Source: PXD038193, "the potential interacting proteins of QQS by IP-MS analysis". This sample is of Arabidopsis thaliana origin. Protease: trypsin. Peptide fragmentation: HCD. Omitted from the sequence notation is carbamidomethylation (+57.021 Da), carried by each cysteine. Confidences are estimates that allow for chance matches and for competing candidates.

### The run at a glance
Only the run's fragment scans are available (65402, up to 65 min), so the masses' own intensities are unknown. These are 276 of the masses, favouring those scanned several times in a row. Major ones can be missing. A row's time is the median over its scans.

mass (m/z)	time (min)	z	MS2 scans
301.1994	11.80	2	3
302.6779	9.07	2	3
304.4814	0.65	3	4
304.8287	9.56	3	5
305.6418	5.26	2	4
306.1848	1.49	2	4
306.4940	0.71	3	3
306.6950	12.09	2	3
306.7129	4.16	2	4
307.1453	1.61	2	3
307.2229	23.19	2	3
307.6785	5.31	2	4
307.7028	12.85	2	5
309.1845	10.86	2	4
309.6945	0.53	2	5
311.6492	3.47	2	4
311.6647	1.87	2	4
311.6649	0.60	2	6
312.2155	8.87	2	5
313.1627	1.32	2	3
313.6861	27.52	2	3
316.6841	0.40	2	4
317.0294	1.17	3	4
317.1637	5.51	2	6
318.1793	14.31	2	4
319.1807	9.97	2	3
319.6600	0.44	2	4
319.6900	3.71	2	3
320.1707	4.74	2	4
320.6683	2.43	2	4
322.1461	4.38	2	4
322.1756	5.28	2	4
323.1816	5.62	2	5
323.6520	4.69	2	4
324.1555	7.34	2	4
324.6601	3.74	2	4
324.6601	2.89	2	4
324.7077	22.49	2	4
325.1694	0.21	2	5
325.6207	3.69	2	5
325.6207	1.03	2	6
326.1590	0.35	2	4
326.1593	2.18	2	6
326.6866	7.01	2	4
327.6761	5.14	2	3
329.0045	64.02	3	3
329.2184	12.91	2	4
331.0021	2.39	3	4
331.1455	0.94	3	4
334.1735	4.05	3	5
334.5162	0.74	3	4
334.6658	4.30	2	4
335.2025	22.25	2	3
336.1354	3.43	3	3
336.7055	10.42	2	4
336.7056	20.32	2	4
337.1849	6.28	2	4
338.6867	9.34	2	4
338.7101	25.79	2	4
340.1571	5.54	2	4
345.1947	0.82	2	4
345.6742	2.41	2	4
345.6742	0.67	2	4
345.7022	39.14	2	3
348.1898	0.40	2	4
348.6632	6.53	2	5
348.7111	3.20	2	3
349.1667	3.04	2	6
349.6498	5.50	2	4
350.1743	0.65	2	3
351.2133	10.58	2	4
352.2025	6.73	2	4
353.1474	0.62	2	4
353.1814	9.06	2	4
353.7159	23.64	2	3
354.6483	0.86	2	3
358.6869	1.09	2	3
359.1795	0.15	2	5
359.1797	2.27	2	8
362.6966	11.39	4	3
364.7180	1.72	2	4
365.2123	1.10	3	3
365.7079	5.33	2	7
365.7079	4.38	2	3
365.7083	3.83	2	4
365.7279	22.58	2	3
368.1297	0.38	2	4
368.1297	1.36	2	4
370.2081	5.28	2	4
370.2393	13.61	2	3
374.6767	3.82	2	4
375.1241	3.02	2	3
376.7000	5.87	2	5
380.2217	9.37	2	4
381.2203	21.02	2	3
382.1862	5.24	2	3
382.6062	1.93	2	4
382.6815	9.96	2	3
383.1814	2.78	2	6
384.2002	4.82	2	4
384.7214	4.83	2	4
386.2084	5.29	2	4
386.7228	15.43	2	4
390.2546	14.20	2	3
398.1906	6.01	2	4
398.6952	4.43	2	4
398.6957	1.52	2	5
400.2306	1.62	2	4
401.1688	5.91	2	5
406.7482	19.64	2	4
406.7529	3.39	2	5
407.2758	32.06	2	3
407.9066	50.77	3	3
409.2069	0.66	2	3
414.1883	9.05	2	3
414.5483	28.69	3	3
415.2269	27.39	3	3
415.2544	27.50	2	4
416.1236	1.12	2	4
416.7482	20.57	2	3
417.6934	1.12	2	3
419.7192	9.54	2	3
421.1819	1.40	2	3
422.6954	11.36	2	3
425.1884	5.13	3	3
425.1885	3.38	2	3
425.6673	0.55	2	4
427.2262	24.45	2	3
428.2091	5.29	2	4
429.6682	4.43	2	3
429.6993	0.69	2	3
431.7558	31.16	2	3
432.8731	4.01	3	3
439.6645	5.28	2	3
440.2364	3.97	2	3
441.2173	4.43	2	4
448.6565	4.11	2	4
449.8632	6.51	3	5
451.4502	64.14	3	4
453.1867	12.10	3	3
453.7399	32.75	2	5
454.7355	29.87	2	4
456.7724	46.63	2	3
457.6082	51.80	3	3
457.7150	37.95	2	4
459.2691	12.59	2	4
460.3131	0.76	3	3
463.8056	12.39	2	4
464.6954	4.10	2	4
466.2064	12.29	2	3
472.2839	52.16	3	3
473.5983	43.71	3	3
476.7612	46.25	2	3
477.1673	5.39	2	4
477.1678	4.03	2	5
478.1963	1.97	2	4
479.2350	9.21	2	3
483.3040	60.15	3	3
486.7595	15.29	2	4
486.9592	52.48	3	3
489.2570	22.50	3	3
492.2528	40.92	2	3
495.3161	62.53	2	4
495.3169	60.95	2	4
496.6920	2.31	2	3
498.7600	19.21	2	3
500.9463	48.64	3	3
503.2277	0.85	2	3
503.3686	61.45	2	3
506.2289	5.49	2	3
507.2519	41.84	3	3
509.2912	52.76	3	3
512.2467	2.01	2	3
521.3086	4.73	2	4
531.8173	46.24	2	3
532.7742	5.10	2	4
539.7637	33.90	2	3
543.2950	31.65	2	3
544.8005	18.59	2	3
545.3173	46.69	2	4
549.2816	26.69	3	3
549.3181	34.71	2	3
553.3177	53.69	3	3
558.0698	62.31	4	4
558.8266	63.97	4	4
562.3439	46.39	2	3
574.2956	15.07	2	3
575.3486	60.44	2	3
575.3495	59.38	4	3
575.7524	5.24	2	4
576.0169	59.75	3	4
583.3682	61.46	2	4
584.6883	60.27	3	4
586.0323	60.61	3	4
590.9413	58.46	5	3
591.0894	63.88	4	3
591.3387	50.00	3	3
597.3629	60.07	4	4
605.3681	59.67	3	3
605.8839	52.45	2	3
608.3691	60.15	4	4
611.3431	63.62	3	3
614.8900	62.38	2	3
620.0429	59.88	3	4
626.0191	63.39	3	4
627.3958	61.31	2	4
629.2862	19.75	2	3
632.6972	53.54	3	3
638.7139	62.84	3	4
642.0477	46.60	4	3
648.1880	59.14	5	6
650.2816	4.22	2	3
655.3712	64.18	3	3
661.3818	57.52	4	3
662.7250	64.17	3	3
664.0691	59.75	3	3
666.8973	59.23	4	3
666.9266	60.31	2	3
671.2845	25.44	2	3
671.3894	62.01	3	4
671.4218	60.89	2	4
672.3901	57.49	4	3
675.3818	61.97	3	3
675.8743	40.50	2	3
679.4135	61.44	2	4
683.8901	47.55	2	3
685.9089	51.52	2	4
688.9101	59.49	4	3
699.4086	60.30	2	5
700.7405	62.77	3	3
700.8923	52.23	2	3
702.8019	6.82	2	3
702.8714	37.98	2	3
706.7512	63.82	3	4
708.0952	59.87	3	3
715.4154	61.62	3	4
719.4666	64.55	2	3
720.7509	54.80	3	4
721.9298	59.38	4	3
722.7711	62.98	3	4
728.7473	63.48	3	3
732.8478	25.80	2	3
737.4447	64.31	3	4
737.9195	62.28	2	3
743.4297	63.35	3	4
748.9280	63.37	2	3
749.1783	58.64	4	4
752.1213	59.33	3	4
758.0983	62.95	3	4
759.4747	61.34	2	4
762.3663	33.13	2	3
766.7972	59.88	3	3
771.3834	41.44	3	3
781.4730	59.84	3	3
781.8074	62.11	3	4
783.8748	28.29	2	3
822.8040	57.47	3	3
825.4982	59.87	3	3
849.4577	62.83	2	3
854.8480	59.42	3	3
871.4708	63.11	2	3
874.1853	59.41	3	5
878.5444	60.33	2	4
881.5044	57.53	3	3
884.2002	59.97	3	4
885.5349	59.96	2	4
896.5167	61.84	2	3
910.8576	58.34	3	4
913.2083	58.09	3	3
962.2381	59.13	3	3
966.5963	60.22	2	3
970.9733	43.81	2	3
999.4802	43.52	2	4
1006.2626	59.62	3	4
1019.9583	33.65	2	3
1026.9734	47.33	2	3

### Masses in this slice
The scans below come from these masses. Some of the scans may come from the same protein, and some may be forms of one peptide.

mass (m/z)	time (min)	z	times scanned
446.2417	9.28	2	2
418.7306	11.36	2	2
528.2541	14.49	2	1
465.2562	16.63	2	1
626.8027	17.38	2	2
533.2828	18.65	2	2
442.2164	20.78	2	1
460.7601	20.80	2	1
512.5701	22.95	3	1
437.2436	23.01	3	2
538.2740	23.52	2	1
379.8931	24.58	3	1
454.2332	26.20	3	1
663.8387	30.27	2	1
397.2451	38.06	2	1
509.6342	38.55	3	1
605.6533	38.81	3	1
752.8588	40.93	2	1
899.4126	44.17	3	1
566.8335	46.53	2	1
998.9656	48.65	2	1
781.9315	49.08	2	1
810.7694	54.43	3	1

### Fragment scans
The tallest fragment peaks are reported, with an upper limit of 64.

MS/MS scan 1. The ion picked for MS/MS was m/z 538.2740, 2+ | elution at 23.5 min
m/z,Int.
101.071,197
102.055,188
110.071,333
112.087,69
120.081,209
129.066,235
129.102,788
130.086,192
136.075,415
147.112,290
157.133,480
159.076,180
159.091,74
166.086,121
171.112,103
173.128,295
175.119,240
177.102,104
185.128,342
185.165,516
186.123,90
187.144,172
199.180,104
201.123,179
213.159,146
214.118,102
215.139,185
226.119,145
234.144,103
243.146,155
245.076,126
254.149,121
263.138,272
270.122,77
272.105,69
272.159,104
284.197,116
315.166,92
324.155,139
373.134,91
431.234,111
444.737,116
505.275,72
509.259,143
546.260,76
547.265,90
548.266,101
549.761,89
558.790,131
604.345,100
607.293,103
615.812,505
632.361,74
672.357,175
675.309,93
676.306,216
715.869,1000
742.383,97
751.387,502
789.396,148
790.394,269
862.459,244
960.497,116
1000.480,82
First choice: GAEDVVNKPF
Estimated probability: 90%
Alternative assignments: n/a
Peak assignments:
* 166.086 = y1 +F
* 263.138 = y2 +P
* 505.275 = y4 +NK
* 604.345 = y5 +V
* 129.066 = b2 +GA
* 373.134 = b4 +ED
* 101.071 = a2
* 102.055 = immonium E
* 120.081 = immonium F

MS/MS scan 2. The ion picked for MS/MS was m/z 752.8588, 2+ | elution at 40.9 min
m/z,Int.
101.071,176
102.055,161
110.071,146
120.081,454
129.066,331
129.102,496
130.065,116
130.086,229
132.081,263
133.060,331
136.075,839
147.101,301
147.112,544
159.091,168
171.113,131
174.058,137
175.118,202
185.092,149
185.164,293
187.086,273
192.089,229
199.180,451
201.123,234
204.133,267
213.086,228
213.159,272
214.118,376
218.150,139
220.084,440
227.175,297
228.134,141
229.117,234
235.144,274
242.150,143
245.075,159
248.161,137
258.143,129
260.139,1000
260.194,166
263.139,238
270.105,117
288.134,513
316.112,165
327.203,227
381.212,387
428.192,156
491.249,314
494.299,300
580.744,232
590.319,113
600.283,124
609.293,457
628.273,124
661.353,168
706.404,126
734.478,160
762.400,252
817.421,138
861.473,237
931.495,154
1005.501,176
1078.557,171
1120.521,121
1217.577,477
First choice: TWPDGWTAVTADGK
Estimated probability: 99%
Alternative assignments: n/a
Peak assignments:
* 147.112 = y1 +K
* 204.133 = y2 +G
* 491.249 = y5 +TAD
* 590.319 = y6 +V
* 661.353 = y7 +A
* 762.400 = y8 +T
* 1005.501 = y10 +GW
* 1120.521 = y11 +D
* 1217.577 = y12 +P
* 609.293 = y12^2
* 288.134 = b2 +TW
* 129.102 = y1-18
* 130.086 = y1-17
* 600.283 = y12-18^2
* 260.139 = a2
* 628.273 = int(PDGWTA)
* 159.091 = immonium W

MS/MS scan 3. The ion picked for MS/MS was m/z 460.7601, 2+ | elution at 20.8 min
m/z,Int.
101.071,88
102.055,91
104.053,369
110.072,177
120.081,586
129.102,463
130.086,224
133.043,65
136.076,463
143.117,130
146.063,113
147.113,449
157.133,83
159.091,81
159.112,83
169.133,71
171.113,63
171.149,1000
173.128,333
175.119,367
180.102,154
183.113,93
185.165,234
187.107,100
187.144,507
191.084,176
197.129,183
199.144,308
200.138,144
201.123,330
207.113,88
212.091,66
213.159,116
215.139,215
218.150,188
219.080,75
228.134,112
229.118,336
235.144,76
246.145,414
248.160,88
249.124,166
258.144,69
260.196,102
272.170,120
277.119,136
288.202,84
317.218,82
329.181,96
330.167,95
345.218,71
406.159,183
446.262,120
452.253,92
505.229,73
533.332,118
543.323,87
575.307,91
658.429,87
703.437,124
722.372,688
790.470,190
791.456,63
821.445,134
First choice: VVFEEVAK
Estimated probability: 99%
Alternative assignments: n/a
Peak assignments:
* 147.113 = y1 +K
* 218.150 = y2 +A
* 317.218 = y3 +V
* 446.262 = y4 +E
* 575.307 = y5 +E
* 722.372 = y6 +F
* 821.445 = y7 +V
* 199.144 = b2 +VV
* 129.102 = y1-18
* 130.086 = y1-17
* 200.138 = y2-18
* 201.123 = y2-17
* 171.149 = a2
* 406.159 = int(FEE)
* 505.229 = int(VFEE)
* 102.055 = immonium E
* 120.081 = immonium F

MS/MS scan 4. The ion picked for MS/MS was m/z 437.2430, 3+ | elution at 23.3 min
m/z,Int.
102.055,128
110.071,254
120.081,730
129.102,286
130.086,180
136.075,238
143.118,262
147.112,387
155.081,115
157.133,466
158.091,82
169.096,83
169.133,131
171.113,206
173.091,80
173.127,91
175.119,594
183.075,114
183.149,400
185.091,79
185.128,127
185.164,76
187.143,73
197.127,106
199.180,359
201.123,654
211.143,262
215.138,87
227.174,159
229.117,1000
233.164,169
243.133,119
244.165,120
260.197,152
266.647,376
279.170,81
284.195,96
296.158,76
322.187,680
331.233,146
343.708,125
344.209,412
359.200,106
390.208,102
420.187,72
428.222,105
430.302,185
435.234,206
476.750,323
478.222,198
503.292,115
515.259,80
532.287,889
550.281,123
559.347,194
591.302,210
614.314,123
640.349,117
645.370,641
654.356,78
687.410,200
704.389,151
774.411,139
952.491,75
First choice: PLFPSQHLTNR
Estimated probability: 90%
Alternative assignments: n/a
Peak assignments:
* 175.119 = y1 +R
* 390.208 = y3 +TN
* 503.292 = y4 +L
* 640.349 = y5 +H
* 428.222 = y7^2 +SQ
* 952.491 = y8 +P
* 476.750 = y8^2
* 550.281 = y9^2 +F
* 211.143 = b2 +PL
* 158.091 = y1-17
* 183.149 = a2
* 110.071 = immonium H
* 120.081 = immonium F

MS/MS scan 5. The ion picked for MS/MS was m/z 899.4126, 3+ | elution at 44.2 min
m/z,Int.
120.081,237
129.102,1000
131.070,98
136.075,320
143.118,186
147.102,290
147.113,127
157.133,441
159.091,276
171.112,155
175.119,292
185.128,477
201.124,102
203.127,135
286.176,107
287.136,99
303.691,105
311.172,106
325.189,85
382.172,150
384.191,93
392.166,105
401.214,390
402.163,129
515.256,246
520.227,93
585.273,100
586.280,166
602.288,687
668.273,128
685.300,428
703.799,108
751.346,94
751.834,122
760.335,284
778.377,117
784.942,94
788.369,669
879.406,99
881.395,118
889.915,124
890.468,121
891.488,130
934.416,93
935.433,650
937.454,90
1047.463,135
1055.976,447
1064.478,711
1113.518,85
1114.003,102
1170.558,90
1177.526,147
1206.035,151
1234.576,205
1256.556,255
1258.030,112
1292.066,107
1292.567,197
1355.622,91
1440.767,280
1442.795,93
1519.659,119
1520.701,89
First choice: IATGQDPSREDYEGIEFWSNPER
Estimated probability: 99%
Alternative assignments: n/a
Peak assignments:
* 175.119 = y1 +R
* 401.214 = y3 +PE
* 515.256 = y4 +N
* 602.288 = y5 +S
* 788.369 = y6 +W
* 935.433 = y7 +F
* 1064.478 = y8 +E
* 1234.576 = y10 +GI
* 1055.976 = y17^2
* 1177.526 = y19^2 +QD
* 1206.035 = y20^2 +G
* 1256.556 = y21^2 +T
* 1292.066 = y22^2 +A
* 185.128 = b2 +IA
* 286.176 = b3 +T
* 586.280 = b6 +GQD
* 1519.659 = b14
* 760.335 = b14^2
* 881.395 = b16^2 +IE
* 287.136 = y2-17
* 384.191 = y3-17
* 1047.463 = y8-17
* 325.189 = b4-18
* 751.834 = b14-17^2
* 157.133 = a2
* 143.118 = int(GI-28)
* 171.112 = int(GI)
* 402.163 = int(TGQD)
* 120.081 = immonium F
* 136.075 = immonium Y
* 159.091 = immonium W
* 1292.567 = y22^2 13C

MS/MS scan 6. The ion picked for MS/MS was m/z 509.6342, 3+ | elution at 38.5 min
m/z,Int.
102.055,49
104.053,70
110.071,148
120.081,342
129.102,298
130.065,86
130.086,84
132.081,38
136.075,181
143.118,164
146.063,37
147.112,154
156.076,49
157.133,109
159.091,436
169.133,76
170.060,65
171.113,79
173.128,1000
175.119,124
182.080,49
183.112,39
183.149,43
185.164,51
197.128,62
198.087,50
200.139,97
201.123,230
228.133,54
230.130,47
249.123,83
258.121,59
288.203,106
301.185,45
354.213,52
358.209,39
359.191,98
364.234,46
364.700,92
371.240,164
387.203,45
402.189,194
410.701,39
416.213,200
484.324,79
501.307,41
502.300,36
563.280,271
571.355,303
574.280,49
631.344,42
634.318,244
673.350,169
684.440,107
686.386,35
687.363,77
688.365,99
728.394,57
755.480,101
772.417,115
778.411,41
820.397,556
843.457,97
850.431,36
First choice: KGETGTVVAISLPVR
Estimated probability: 99%
Alternative assignments: n/a
Peak assignments:
* 175.119 = y1 +R
* 371.240 = y3 +PV
* 484.324 = y4 +L
* 571.355 = y5 +S
* 684.440 = y6 +I
* 755.480 = y7 +A
* 416.213 = b4
* 574.280 = b6 +GT
* 673.350 = b7 +V
* 772.417 = b8 +V
* 843.457 = b9 +A
* 354.213 = y3-17
* 102.055 = immonium E

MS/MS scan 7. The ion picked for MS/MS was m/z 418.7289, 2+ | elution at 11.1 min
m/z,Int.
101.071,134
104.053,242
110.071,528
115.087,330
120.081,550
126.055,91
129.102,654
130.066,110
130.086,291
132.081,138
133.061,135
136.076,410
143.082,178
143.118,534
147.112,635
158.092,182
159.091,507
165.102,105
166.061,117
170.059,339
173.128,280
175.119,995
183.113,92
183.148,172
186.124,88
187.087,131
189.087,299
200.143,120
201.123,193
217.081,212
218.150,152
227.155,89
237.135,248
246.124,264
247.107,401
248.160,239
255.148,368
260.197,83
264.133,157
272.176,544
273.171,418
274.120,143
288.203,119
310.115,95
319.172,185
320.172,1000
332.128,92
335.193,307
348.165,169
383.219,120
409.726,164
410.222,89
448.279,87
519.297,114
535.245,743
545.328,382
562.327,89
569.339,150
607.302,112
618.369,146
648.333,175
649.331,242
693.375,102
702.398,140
First choice: QYPISTK
Estimated probability: 98%
Alternative assignments: n/a
Peak assignments:
* 147.112 = y1 +K
* 248.160 = y2 +T
* 335.193 = y3 +S
* 448.279 = y4 +I
* 545.328 = y5 +P
* 273.171 = y5^2
* 129.102 = y1-18
* 130.086 = y1-17
* 274.120 = b2-18
* 101.071 = a1
* 264.133 = a2
* 409.726 = prec-18^2
* 410.222 = prec-17^2
* 136.076 = immonium Y

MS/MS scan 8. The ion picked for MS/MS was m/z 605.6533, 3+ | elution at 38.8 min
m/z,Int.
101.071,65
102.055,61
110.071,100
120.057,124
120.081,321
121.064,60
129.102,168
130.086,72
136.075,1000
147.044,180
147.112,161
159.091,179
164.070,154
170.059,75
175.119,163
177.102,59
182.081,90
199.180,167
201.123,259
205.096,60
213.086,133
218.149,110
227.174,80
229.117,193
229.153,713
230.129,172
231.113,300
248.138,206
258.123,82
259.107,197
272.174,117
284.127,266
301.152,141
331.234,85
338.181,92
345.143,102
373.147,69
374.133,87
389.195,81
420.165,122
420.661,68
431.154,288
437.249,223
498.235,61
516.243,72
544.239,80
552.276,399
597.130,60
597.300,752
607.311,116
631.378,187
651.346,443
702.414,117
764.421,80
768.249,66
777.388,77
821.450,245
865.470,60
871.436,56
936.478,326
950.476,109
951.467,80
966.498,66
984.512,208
First choice: WILHSTPDYANSVIAK
Estimated probability: 90%
Alternative assignments: n/a
Peak assignments:
* 147.112 = y1 +K
* 218.149 = y2 +A
* 331.234 = y3 +I
* 631.378 = y6 +NSV
* 702.414 = y7 +A
* 865.470 = y8 +Y
* 950.476 = b8
* 129.102 = y1-18
* 130.086 = y1-17
* 201.123 = y2-17
* 272.174 = a2
* 301.152 = int(NSV)
* 110.071 = immonium H
* 136.075 = immonium Y
* 159.091 = immonium W
Another precursor seems to contribute: QFDGLVDVYR, charge 2, m/z 606.31; its peaks: y1 175.119, y2 338.181, y3 437.249, y4 552.276, y5 651.346, y7 821.450, y8 936.478

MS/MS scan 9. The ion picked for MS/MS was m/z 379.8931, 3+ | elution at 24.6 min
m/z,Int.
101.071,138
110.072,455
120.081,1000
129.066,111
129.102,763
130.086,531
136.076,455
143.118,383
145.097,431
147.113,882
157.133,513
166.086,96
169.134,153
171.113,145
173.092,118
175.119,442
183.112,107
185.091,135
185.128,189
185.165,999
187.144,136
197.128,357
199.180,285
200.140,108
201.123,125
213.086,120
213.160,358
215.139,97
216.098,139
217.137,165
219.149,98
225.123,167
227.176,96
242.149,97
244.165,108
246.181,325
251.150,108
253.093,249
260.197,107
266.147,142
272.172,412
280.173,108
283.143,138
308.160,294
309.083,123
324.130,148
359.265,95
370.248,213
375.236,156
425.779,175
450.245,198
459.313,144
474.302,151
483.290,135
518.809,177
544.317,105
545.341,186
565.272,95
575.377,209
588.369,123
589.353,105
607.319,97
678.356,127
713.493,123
First choice: TADHLQILVK
Estimated probability: 99%
Alternative assignments: n/a
Peak assignments:
* 147.113 = y1 +K
* 246.181 = y2 +V
* 359.265 = y3 +L
* 713.493 = y6 +LQI
* 425.779 = y7^2 +H
* 483.290 = y8^2 +D
* 518.809 = y9^2 +A
* 173.092 = b2 +TA
* 129.102 = y1-18
* 130.086 = y1-17
* 145.097 = a2
* 324.130 = int(ADH)
* 101.071 = immonium Q
* 110.072 = immonium H

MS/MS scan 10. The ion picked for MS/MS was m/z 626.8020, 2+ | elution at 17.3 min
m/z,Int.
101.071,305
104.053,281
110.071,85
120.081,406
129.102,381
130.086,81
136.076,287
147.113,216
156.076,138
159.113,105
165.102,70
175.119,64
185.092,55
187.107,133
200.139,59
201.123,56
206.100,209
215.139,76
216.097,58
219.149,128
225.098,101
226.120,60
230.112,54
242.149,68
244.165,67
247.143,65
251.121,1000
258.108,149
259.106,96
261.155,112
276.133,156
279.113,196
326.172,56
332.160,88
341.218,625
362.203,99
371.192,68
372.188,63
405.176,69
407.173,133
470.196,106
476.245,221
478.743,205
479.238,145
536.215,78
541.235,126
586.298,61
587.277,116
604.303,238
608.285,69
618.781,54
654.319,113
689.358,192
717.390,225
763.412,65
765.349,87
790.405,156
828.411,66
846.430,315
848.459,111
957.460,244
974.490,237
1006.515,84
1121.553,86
First choice: MFQEIQNTNK
Estimated probability: 99%
Alternative assignments: n/a
Peak assignments:
* 147.113 = y1 +K
* 261.155 = y2 +N
* 362.203 = y3 +T
* 476.245 = y4 +N
* 604.303 = y5 +Q
* 717.390 = y6 +I
* 846.430 = y7 +E
* 974.490 = y8 +Q
* 1121.553 = y9 +F
* 279.113 = b2 +MF
* 407.173 = b3 +Q
* 536.215 = b4 +E
* 129.102 = y1-18
* 130.086 = y1-17
* 586.298 = y5-18
* 587.277 = y5-17
* 828.411 = y7-18
* 957.460 = y8-17
* 478.743 = y8-18^2
* 479.238 = y8-17^2
* 251.121 = a2
* 216.097 = int(NT)
* 230.112 = int(QE-28)
* 242.149 = int(IQ)
* 258.108 = int(QE)
* 276.133 = int(FQ)
* 371.192 = int(QEI)
* 405.176 = int(FQE)
* 101.071 = immonium Q
* 104.053 = immonium M
* 120.081 = immonium F

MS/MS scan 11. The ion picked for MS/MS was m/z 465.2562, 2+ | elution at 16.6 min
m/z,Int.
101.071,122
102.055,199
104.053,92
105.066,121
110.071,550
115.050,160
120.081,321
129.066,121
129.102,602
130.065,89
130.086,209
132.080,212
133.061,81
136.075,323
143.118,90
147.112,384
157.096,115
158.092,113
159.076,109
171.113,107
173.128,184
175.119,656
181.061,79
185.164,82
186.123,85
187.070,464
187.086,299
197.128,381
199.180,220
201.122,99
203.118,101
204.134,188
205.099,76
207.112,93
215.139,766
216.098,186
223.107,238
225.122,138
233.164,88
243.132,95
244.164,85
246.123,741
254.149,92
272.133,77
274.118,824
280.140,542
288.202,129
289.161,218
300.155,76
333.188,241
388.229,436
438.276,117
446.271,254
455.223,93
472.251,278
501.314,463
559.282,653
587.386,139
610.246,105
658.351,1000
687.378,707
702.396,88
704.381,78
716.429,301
First choice: EIGEIVNR
Estimated probability: 99%
Alternative assignments: n/a
Peak assignments:
* 175.119 = y1 +R
* 289.161 = y2 +N
* 388.229 = y3 +V
* 501.314 = y4 +I
* 687.378 = y6 +GE
* 243.132 = b2 +EI
* 300.155 = b3 +G
* 158.092 = y1-17
* 272.133 = y2-17
* 225.122 = b2-18
* 102.055 = a1
* 215.139 = a2

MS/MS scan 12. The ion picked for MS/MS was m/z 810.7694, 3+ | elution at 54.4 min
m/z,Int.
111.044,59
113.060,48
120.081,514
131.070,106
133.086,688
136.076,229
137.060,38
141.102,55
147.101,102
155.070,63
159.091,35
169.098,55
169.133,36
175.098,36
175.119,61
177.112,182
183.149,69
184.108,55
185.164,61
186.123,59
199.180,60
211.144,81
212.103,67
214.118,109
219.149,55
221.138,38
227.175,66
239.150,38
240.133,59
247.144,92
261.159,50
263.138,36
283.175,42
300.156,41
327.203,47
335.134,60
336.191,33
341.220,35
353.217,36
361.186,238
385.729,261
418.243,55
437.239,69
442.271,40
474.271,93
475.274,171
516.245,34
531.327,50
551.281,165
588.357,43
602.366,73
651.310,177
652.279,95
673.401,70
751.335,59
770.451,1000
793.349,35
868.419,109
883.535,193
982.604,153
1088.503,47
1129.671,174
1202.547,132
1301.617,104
First choice: NPPLEPGYYGNVFVIPAAIATAR
Estimated probability: 99%
Alternative assignments: n/a
Peak assignments:
* 175.119 = y1 +R
* 418.243 = y4 +ATA
* 531.327 = y5 +I
* 602.366 = y6 +A
* 673.401 = y7 +A
* 770.451 = y8 +P
* 385.729 = y8^2
* 883.535 = y9 +I
* 442.271 = y9^2
* 982.604 = y10 +V
* 1129.671 = y11 +F
* 212.103 = b2 +NP
* 551.281 = b5 +PLE
* 868.419 = b8 +PGY
* 1088.503 = b10 +YG
* 1202.547 = b11 +N
* 1301.617 = b12 +V
* 184.108 = a2
* 141.102 = int(PA-28)
* 169.098 = int(PA)
* 183.149 = int(PL-28)
* 186.123 = int(NV-28)
* 211.144 = int(PL)
* 214.118 = int(NV)
* 219.149 = int(VF-28)
* 240.133 = int(PAA)
* 247.144 = int(VF)
* 327.203 = int(AAIA)
* 335.134 = int(YGN)
* 353.217 = int(IPAA)
* 361.186 = int(NVF)
* 437.239 = int(PPLE)
* 120.081 = immonium F
* 136.076 = immonium Y

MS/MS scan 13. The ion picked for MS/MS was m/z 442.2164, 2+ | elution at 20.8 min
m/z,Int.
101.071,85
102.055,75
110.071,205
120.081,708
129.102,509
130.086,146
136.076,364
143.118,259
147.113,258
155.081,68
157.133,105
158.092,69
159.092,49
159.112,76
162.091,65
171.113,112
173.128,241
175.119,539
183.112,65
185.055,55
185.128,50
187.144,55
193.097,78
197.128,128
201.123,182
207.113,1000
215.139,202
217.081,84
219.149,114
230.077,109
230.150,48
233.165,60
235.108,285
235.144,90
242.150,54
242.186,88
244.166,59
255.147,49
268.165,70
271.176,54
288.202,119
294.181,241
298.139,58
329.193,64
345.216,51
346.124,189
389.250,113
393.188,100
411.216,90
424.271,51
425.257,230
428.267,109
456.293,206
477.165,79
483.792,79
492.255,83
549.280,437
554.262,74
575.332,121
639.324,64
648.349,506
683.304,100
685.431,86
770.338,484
First choice: ISEEMFK
Estimated probability: 85%
Alternative assignments: something else (15%)
Peak assignments:
* 147.113 = y1 +K
* 294.181 = y2 +F
* 554.262 = y4 +EM
* 683.304 = y5 +E
* 770.338 = y6 +S
* 201.123 = b2 +IS
* 129.102 = y1-18
* 130.086 = y1-17
* 183.112 = b2-18
* 173.128 = a2
* 346.124 = int(SEE)
* 477.165 = int(SEEM)
* 102.055 = immonium E
* 120.081 = immonium F

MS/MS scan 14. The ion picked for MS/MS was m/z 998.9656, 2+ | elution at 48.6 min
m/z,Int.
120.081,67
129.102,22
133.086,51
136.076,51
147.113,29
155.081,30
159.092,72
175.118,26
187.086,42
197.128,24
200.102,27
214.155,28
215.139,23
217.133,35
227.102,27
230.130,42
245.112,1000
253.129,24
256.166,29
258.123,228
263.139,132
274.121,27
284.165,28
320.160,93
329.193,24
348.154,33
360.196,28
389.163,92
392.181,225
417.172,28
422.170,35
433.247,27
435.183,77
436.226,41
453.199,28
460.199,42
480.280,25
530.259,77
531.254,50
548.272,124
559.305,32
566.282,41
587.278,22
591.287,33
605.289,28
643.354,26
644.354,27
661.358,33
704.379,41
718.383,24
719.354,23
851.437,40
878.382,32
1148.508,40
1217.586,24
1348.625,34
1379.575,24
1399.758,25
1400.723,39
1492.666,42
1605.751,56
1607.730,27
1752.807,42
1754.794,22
First choice: AWMAAQDQPHENLIFPE
Estimated probability: 99%
Alternative assignments: n/a
Peak assignments:
* 245.112 = y2 +PE
* 392.181 = y3 +F
* 548.272 = y9^2
* 258.123 = b2 +AW
* 389.163 = b3 +M
* 460.199 = b4 +A
* 1379.575 = b12
* 1492.666 = b13 +L
* 1605.751 = b14 +I
* 1752.807 = b15 +F
* 227.102 = y2-18
* 230.130 = a2
* 200.102 = int(AQ)
* 274.121 = int(MAA)
* 591.287 = int(PHENL)
* 120.081 = immonium F
* 159.092 = immonium W

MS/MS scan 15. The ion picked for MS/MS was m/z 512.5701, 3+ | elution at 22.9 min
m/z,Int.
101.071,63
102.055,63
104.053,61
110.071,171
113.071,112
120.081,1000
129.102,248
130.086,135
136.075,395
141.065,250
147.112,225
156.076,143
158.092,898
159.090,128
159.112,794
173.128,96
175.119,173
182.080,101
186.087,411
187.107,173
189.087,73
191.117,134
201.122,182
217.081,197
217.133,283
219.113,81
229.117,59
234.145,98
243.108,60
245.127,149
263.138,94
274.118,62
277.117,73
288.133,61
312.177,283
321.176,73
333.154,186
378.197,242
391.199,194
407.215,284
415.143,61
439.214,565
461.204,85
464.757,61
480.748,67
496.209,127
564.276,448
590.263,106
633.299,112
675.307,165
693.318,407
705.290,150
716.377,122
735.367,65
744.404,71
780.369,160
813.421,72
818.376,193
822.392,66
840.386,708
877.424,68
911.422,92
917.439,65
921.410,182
First choice: SVTDSEVLDYDHR
Estimated probability: 99%
Alternative assignments: n/a
Peak assignments:
* 175.119 = y1 +R
* 312.177 = y2 +H
* 590.263 = y4 +YD
* 705.290 = y5 +D
* 818.376 = y6 +L
* 917.439 = y7 +V
* 675.307 = y11^2
* 187.107 = b2 +SV
* 158.092 = y1-17
* 159.112 = a2
* 102.055 = immonium E
* 110.071 = immonium H
* 136.075 = immonium Y
Another precursor seems to contribute: NAFEWGSSK, charge 2, m/z 513.24; its peaks: y1 147.112, b2 186.087, y2 234.145, y3 321.176, b3 333.154, y4 378.197, y5 564.276, y6 693.318, y7 840.386, y8 911.422

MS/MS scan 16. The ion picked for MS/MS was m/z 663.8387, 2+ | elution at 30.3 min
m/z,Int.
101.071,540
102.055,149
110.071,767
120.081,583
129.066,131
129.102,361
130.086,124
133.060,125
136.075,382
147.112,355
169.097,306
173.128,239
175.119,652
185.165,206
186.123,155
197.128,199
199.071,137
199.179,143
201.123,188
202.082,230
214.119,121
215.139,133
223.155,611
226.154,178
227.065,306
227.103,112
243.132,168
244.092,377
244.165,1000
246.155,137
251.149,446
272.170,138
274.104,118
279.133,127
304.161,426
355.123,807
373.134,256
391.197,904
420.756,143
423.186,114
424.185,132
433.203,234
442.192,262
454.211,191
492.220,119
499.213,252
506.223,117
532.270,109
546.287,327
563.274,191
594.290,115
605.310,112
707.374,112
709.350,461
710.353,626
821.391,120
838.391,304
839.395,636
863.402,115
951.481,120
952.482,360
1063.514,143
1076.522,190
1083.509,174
First choice: HIEDVLFNDPK
Estimated probability: 99%
Alternative assignments: n/a
Peak assignments:
* 147.112 = y1 +K
* 244.165 = y2 +P
* 1076.522 = y9
* 251.149 = b2 +HI
* 594.290 = b5 +EDV
* 707.374 = b6 +L
* 1083.509 = b9 +FND
* 129.102 = y1-18
* 130.086 = y1-17
* 226.154 = y2-18
* 223.155 = a2
* 102.055 = immonium E
* 110.071 = immonium H
* 120.081 = immonium F

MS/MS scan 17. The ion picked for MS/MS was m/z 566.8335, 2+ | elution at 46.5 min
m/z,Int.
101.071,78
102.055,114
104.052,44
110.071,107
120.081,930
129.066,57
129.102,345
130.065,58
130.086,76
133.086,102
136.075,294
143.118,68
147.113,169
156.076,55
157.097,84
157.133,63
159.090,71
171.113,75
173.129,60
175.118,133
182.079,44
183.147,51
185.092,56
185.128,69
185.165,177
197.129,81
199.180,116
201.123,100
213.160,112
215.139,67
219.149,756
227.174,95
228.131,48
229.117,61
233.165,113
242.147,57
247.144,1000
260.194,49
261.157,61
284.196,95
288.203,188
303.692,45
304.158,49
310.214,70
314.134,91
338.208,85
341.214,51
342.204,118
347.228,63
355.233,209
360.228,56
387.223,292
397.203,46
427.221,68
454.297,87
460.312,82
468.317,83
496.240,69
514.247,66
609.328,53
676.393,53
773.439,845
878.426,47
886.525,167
First choice: VFIPTDLSLK
Estimated probability: 99%
Alternative assignments: n/a
Peak assignments:
* 147.113 = y1 +K
* 260.194 = y2 +L
* 347.228 = y3 +S
* 460.312 = y4 +L
* 676.393 = y6 +TD
* 773.439 = y7 +P
* 387.223 = y7^2
* 886.525 = y8 +I
* 247.144 = b2 +VF
* 360.228 = b3 +I
* 129.102 = y1-18
* 130.086 = y1-17
* 219.149 = a2
* 173.129 = int(LS-28)
* 201.123 = int(LS)
* 229.117 = int(DL)
* 314.134 = int(PTD)
* 427.221 = int(IPTD)
* 514.247 = int(PTDLS)
* 120.081 = immonium F

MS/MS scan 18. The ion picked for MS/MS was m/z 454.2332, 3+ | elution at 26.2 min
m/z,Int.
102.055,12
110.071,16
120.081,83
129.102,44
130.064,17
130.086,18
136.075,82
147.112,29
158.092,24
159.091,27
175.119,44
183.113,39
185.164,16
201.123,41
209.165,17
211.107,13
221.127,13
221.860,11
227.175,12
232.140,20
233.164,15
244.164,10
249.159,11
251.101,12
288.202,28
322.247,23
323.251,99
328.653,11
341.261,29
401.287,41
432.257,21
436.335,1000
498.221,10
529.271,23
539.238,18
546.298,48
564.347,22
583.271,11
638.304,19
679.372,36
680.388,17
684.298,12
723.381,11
First choice: EKEEWINSIGR
Estimated probability: 85%
Alternative assignments: something else (15%)
Peak assignments:
* 175.119 = y1 +R
* 232.140 = y2 +G
* 432.257 = y4 +SI
* 546.298 = y5 +N
* 158.092 = y1-17
* 529.271 = y5-17
* 498.221 = b4-18
* 684.298 = b5-18
* 102.055 = a1
* 159.091 = immonium W

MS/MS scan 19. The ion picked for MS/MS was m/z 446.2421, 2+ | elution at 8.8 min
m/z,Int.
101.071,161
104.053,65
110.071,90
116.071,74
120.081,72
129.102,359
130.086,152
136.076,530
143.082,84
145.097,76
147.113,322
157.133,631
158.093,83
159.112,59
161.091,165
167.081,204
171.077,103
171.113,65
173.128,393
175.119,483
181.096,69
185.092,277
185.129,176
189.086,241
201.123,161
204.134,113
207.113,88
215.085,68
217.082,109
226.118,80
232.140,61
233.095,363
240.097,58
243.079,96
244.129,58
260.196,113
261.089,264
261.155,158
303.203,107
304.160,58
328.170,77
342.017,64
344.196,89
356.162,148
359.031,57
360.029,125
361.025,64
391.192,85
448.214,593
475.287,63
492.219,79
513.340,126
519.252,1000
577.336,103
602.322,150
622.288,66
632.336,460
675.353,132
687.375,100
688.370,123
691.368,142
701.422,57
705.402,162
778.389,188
First choice: LSSETLNK
Estimated probability: 90%
Alternative assignments: n/a
Peak assignments:
* 147.113 = y1 +K
* 261.155 = y2 +N
* 475.287 = y4 +TL
* 778.389 = y7 +SSE
* 201.123 = b2 +LS
* 129.102 = y1-18
* 130.086 = y1-17
* 244.129 = y2-17
* 173.128 = a2

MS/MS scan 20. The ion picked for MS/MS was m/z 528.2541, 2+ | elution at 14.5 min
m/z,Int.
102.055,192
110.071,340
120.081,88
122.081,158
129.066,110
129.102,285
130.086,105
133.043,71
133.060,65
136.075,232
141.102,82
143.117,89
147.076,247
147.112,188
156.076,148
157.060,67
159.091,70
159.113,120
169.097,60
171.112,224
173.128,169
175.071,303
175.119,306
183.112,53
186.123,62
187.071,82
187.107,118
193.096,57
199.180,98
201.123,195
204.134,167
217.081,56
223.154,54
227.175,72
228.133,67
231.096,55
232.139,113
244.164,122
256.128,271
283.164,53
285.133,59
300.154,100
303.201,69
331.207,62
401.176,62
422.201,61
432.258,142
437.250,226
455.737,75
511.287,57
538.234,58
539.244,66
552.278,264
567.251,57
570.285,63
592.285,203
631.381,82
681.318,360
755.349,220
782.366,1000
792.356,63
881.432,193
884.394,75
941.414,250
First choice: SSVTEDYVR
Estimated probability: 99%
Alternative assignments: n/a
Peak assignments:
* 175.119 = y1 +R
* 437.250 = y3 +YV
* 552.278 = y4 +D
* 681.318 = y5 +E
* 782.366 = y6 +T
* 881.432 = y7 +V
* 175.071 = b2 +SS
* 157.060 = b2-18
* 256.128 = b3-18
* 147.076 = a2
* 102.055 = immonium E
* 136.075 = immonium Y

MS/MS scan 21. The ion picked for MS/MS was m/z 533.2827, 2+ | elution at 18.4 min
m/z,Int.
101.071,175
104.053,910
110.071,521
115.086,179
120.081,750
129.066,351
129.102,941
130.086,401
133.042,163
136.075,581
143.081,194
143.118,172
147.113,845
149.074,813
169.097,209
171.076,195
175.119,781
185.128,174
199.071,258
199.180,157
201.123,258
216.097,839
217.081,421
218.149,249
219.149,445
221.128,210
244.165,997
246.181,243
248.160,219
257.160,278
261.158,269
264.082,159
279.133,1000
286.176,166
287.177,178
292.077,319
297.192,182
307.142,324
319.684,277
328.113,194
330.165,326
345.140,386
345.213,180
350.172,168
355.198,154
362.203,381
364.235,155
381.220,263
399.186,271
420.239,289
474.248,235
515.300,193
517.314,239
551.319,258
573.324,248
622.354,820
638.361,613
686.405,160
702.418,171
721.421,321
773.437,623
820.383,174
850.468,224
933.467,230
First choice: TNEVAGLYAK
Estimated probability: 99%
Alternative assignments: n/a
Peak assignments:
* 147.113 = y1 +K
* 218.149 = y2 +A
* 551.319 = y5 +GLY
* 622.354 = y6 +A
* 721.421 = y7 +V
* 850.468 = y8 +E
* 216.097 = b2 +TN
* 345.140 = b3 +E
* 129.102 = y1-18
* 130.086 = y1-17
* 201.123 = y2-17
* 474.248 = y9-17^2
* 199.071 = b2-17
* 328.113 = b3-17
* 136.075 = immonium Y

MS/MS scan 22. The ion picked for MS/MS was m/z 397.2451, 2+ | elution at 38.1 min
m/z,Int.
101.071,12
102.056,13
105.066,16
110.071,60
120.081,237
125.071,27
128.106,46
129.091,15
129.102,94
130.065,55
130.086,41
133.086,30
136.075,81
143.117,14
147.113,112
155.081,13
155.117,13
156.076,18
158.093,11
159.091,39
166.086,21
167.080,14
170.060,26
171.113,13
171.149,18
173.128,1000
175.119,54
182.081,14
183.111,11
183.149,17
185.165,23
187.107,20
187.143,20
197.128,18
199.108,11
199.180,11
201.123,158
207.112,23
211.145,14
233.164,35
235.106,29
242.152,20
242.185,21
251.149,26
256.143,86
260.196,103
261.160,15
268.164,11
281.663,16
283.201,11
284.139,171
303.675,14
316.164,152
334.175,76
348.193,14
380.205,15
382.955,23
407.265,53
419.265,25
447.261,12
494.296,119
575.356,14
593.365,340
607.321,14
First choice: SIVSFLK
Estimated probability: 95%
Alternative assignments: n/a
Peak assignments:
* 147.113 = y1 +K
* 260.196 = y2 +L
* 407.265 = y3 +F
* 494.296 = y4 +S
* 593.365 = y5 +V
* 201.123 = b2 +SI
* 129.102 = y1-18
* 130.086 = y1-17
* 242.185 = y2-18
* 575.356 = y5-18
* 183.111 = b2-18
* 173.128 = a2
* 187.107 = int(VS)
* 207.112 = int(SF-28)
* 233.164 = int(FL-28)
* 235.106 = int(SF)
* 261.160 = int(FL)
* 316.164 = int(VSF-18)
* 334.175 = int(VSF)
* 348.193 = int(SFL)
* 447.261 = int(IVSF)
* 120.081 = immonium F

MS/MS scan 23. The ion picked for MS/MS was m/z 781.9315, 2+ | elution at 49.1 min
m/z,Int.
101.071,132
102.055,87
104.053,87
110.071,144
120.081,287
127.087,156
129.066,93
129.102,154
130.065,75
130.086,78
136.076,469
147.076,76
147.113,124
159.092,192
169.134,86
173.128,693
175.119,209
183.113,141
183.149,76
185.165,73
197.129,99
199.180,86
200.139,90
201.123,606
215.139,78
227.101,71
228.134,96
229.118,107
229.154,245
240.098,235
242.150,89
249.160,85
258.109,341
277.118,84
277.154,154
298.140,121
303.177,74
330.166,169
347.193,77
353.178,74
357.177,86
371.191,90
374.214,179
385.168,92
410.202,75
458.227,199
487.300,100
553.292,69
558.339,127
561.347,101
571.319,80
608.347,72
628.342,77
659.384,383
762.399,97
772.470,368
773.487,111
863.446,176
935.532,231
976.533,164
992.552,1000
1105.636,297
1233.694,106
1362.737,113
First choice: TVEQLGYITALAQR
Estimated probability: 99%
Alternative assignments: n/a
Peak assignments:
* 175.119 = y1 +R
* 303.177 = y2 +Q
* 374.214 = y3 +A
* 487.300 = y4 +L
* 558.339 = y5 +A
* 659.384 = y6 +T
* 772.470 = y7 +I
* 935.532 = y8 +Y
* 992.552 = y9 +G
* 1105.636 = y10 +L
* 1233.694 = y11 +Q
* 1362.737 = y12 +E
* 201.123 = b2 +TV
* 330.166 = b3 +E
* 458.227 = b4 +Q
* 608.347 = y11-18^2
* 183.113 = b2-18
* 553.292 = b5-18
* 173.128 = a2
* 197.129 = int(IT-18)
* 215.139 = int(IT)
* 229.118 = int(VE)
* 240.098 = int(EQ-18)
* 242.150 = int(QL)
* 249.160 = int(YI-28)
* 258.109 = int(EQ)
* 277.154 = int(YI)
* 357.177 = int(VEQ)
* 371.191 = int(EQL)
* 101.071 = immonium Q
* 102.055 = immonium E
* 136.076 = immonium Y

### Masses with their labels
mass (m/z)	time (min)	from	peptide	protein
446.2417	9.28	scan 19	LSSETLNK	FAD/NAD(P)-binding oxidoreductase family protein (A0A5S9WQ23)
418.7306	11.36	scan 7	QYPISTK	MAP1A
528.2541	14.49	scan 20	SSVTEDYVR	CHAT
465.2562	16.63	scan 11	EIGEIVNR	MAP1A
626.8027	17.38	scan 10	MFQEIQNTNK	PXM16
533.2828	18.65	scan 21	TNEVAGLYAK	At5g45920
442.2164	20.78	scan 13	ISEEMFK	FAD/NAD(P)-binding oxidoreductase family protein (A0A5S9WQ23)
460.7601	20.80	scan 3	VVFEEVAK	At5g45920
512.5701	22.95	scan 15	SVTDSEVLDYDHR	PH1
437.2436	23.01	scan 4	PLFPSQHLTNR	PXM16
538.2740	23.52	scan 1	GAEDVVNKPF	PH1
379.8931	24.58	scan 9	TADHLQILVK	PXM16
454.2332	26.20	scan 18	EKEEWINSIGR	PH1
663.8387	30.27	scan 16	HIEDVLFNDPK	PXM16
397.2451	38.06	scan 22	SIVSFLK	At5g45920
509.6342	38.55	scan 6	KGETGTVVAISLPVR	CHAT
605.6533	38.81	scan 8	WILHSTPDYANSVIAK	FAD/NAD(P)-binding oxidoreductase family protein (A0A5S9WQ23)
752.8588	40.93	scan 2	TWPDGWTAVTADGK	MAP1A
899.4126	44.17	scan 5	IATGQDPSREDYEGIEFWSNPER	PH1
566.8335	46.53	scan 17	VFIPTDLSLK	PXM16
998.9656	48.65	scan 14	AWMAAQDQPHENLIFPE	psbD
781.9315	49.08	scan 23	TVEQLGYITALAQR	PXM16
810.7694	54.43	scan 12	NPPLEPGYYGNVFVIPAAIATAR	CHAT

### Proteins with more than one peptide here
- Scans 1, 5, 15 and 18: 4 peptides of Pleckstrin homology domain-containing protein 1 (PH1, Q9ST43). These scans cover residues 7-29, 85-94, 114-124 and 132-144 of its 145 residues.
- Scans 2, 7 and 11: 3 peptides of Methionine aminopeptidase 1A (MAP1A, Q9SLN5). These scans cover residues 103-109, 282-289 and 350-363 of its 398 residues.
- Scans 3, 21 and 22: 3 peptides of GDSL esterase/lipase At5g45920 (At5g45920, Q6NMR9). These scans cover residues 104-110, 147-156 and 200-207 of its 241 residues.
- Scans 4, 9, 10, 16, 17 and 23: 6 peptides of Insulin-degrading enzyme-like 1, peroxisomal (PXM16, O22941). These scans cover residues 235-244, 255-264, 490-499, 704-714, 719-729 and 789-802 of its 970 residues.
- Scans 6, 12 and 20: 3 peptides of (Z)-3-hexen-1-ol acetyltransferase (CHAT, Q9SRQ2). These scans cover residues 306-328, 347-355 and 422-436 of its 454 residues.
- Scans 8, 13 and 19: 3 peptides of FAD/NAD(P)-binding oxidoreductase family protein (C24_LOCUS4625, A0A5S9WQ23). These scans cover residues 413-428 and 434-448 of its 524 residues.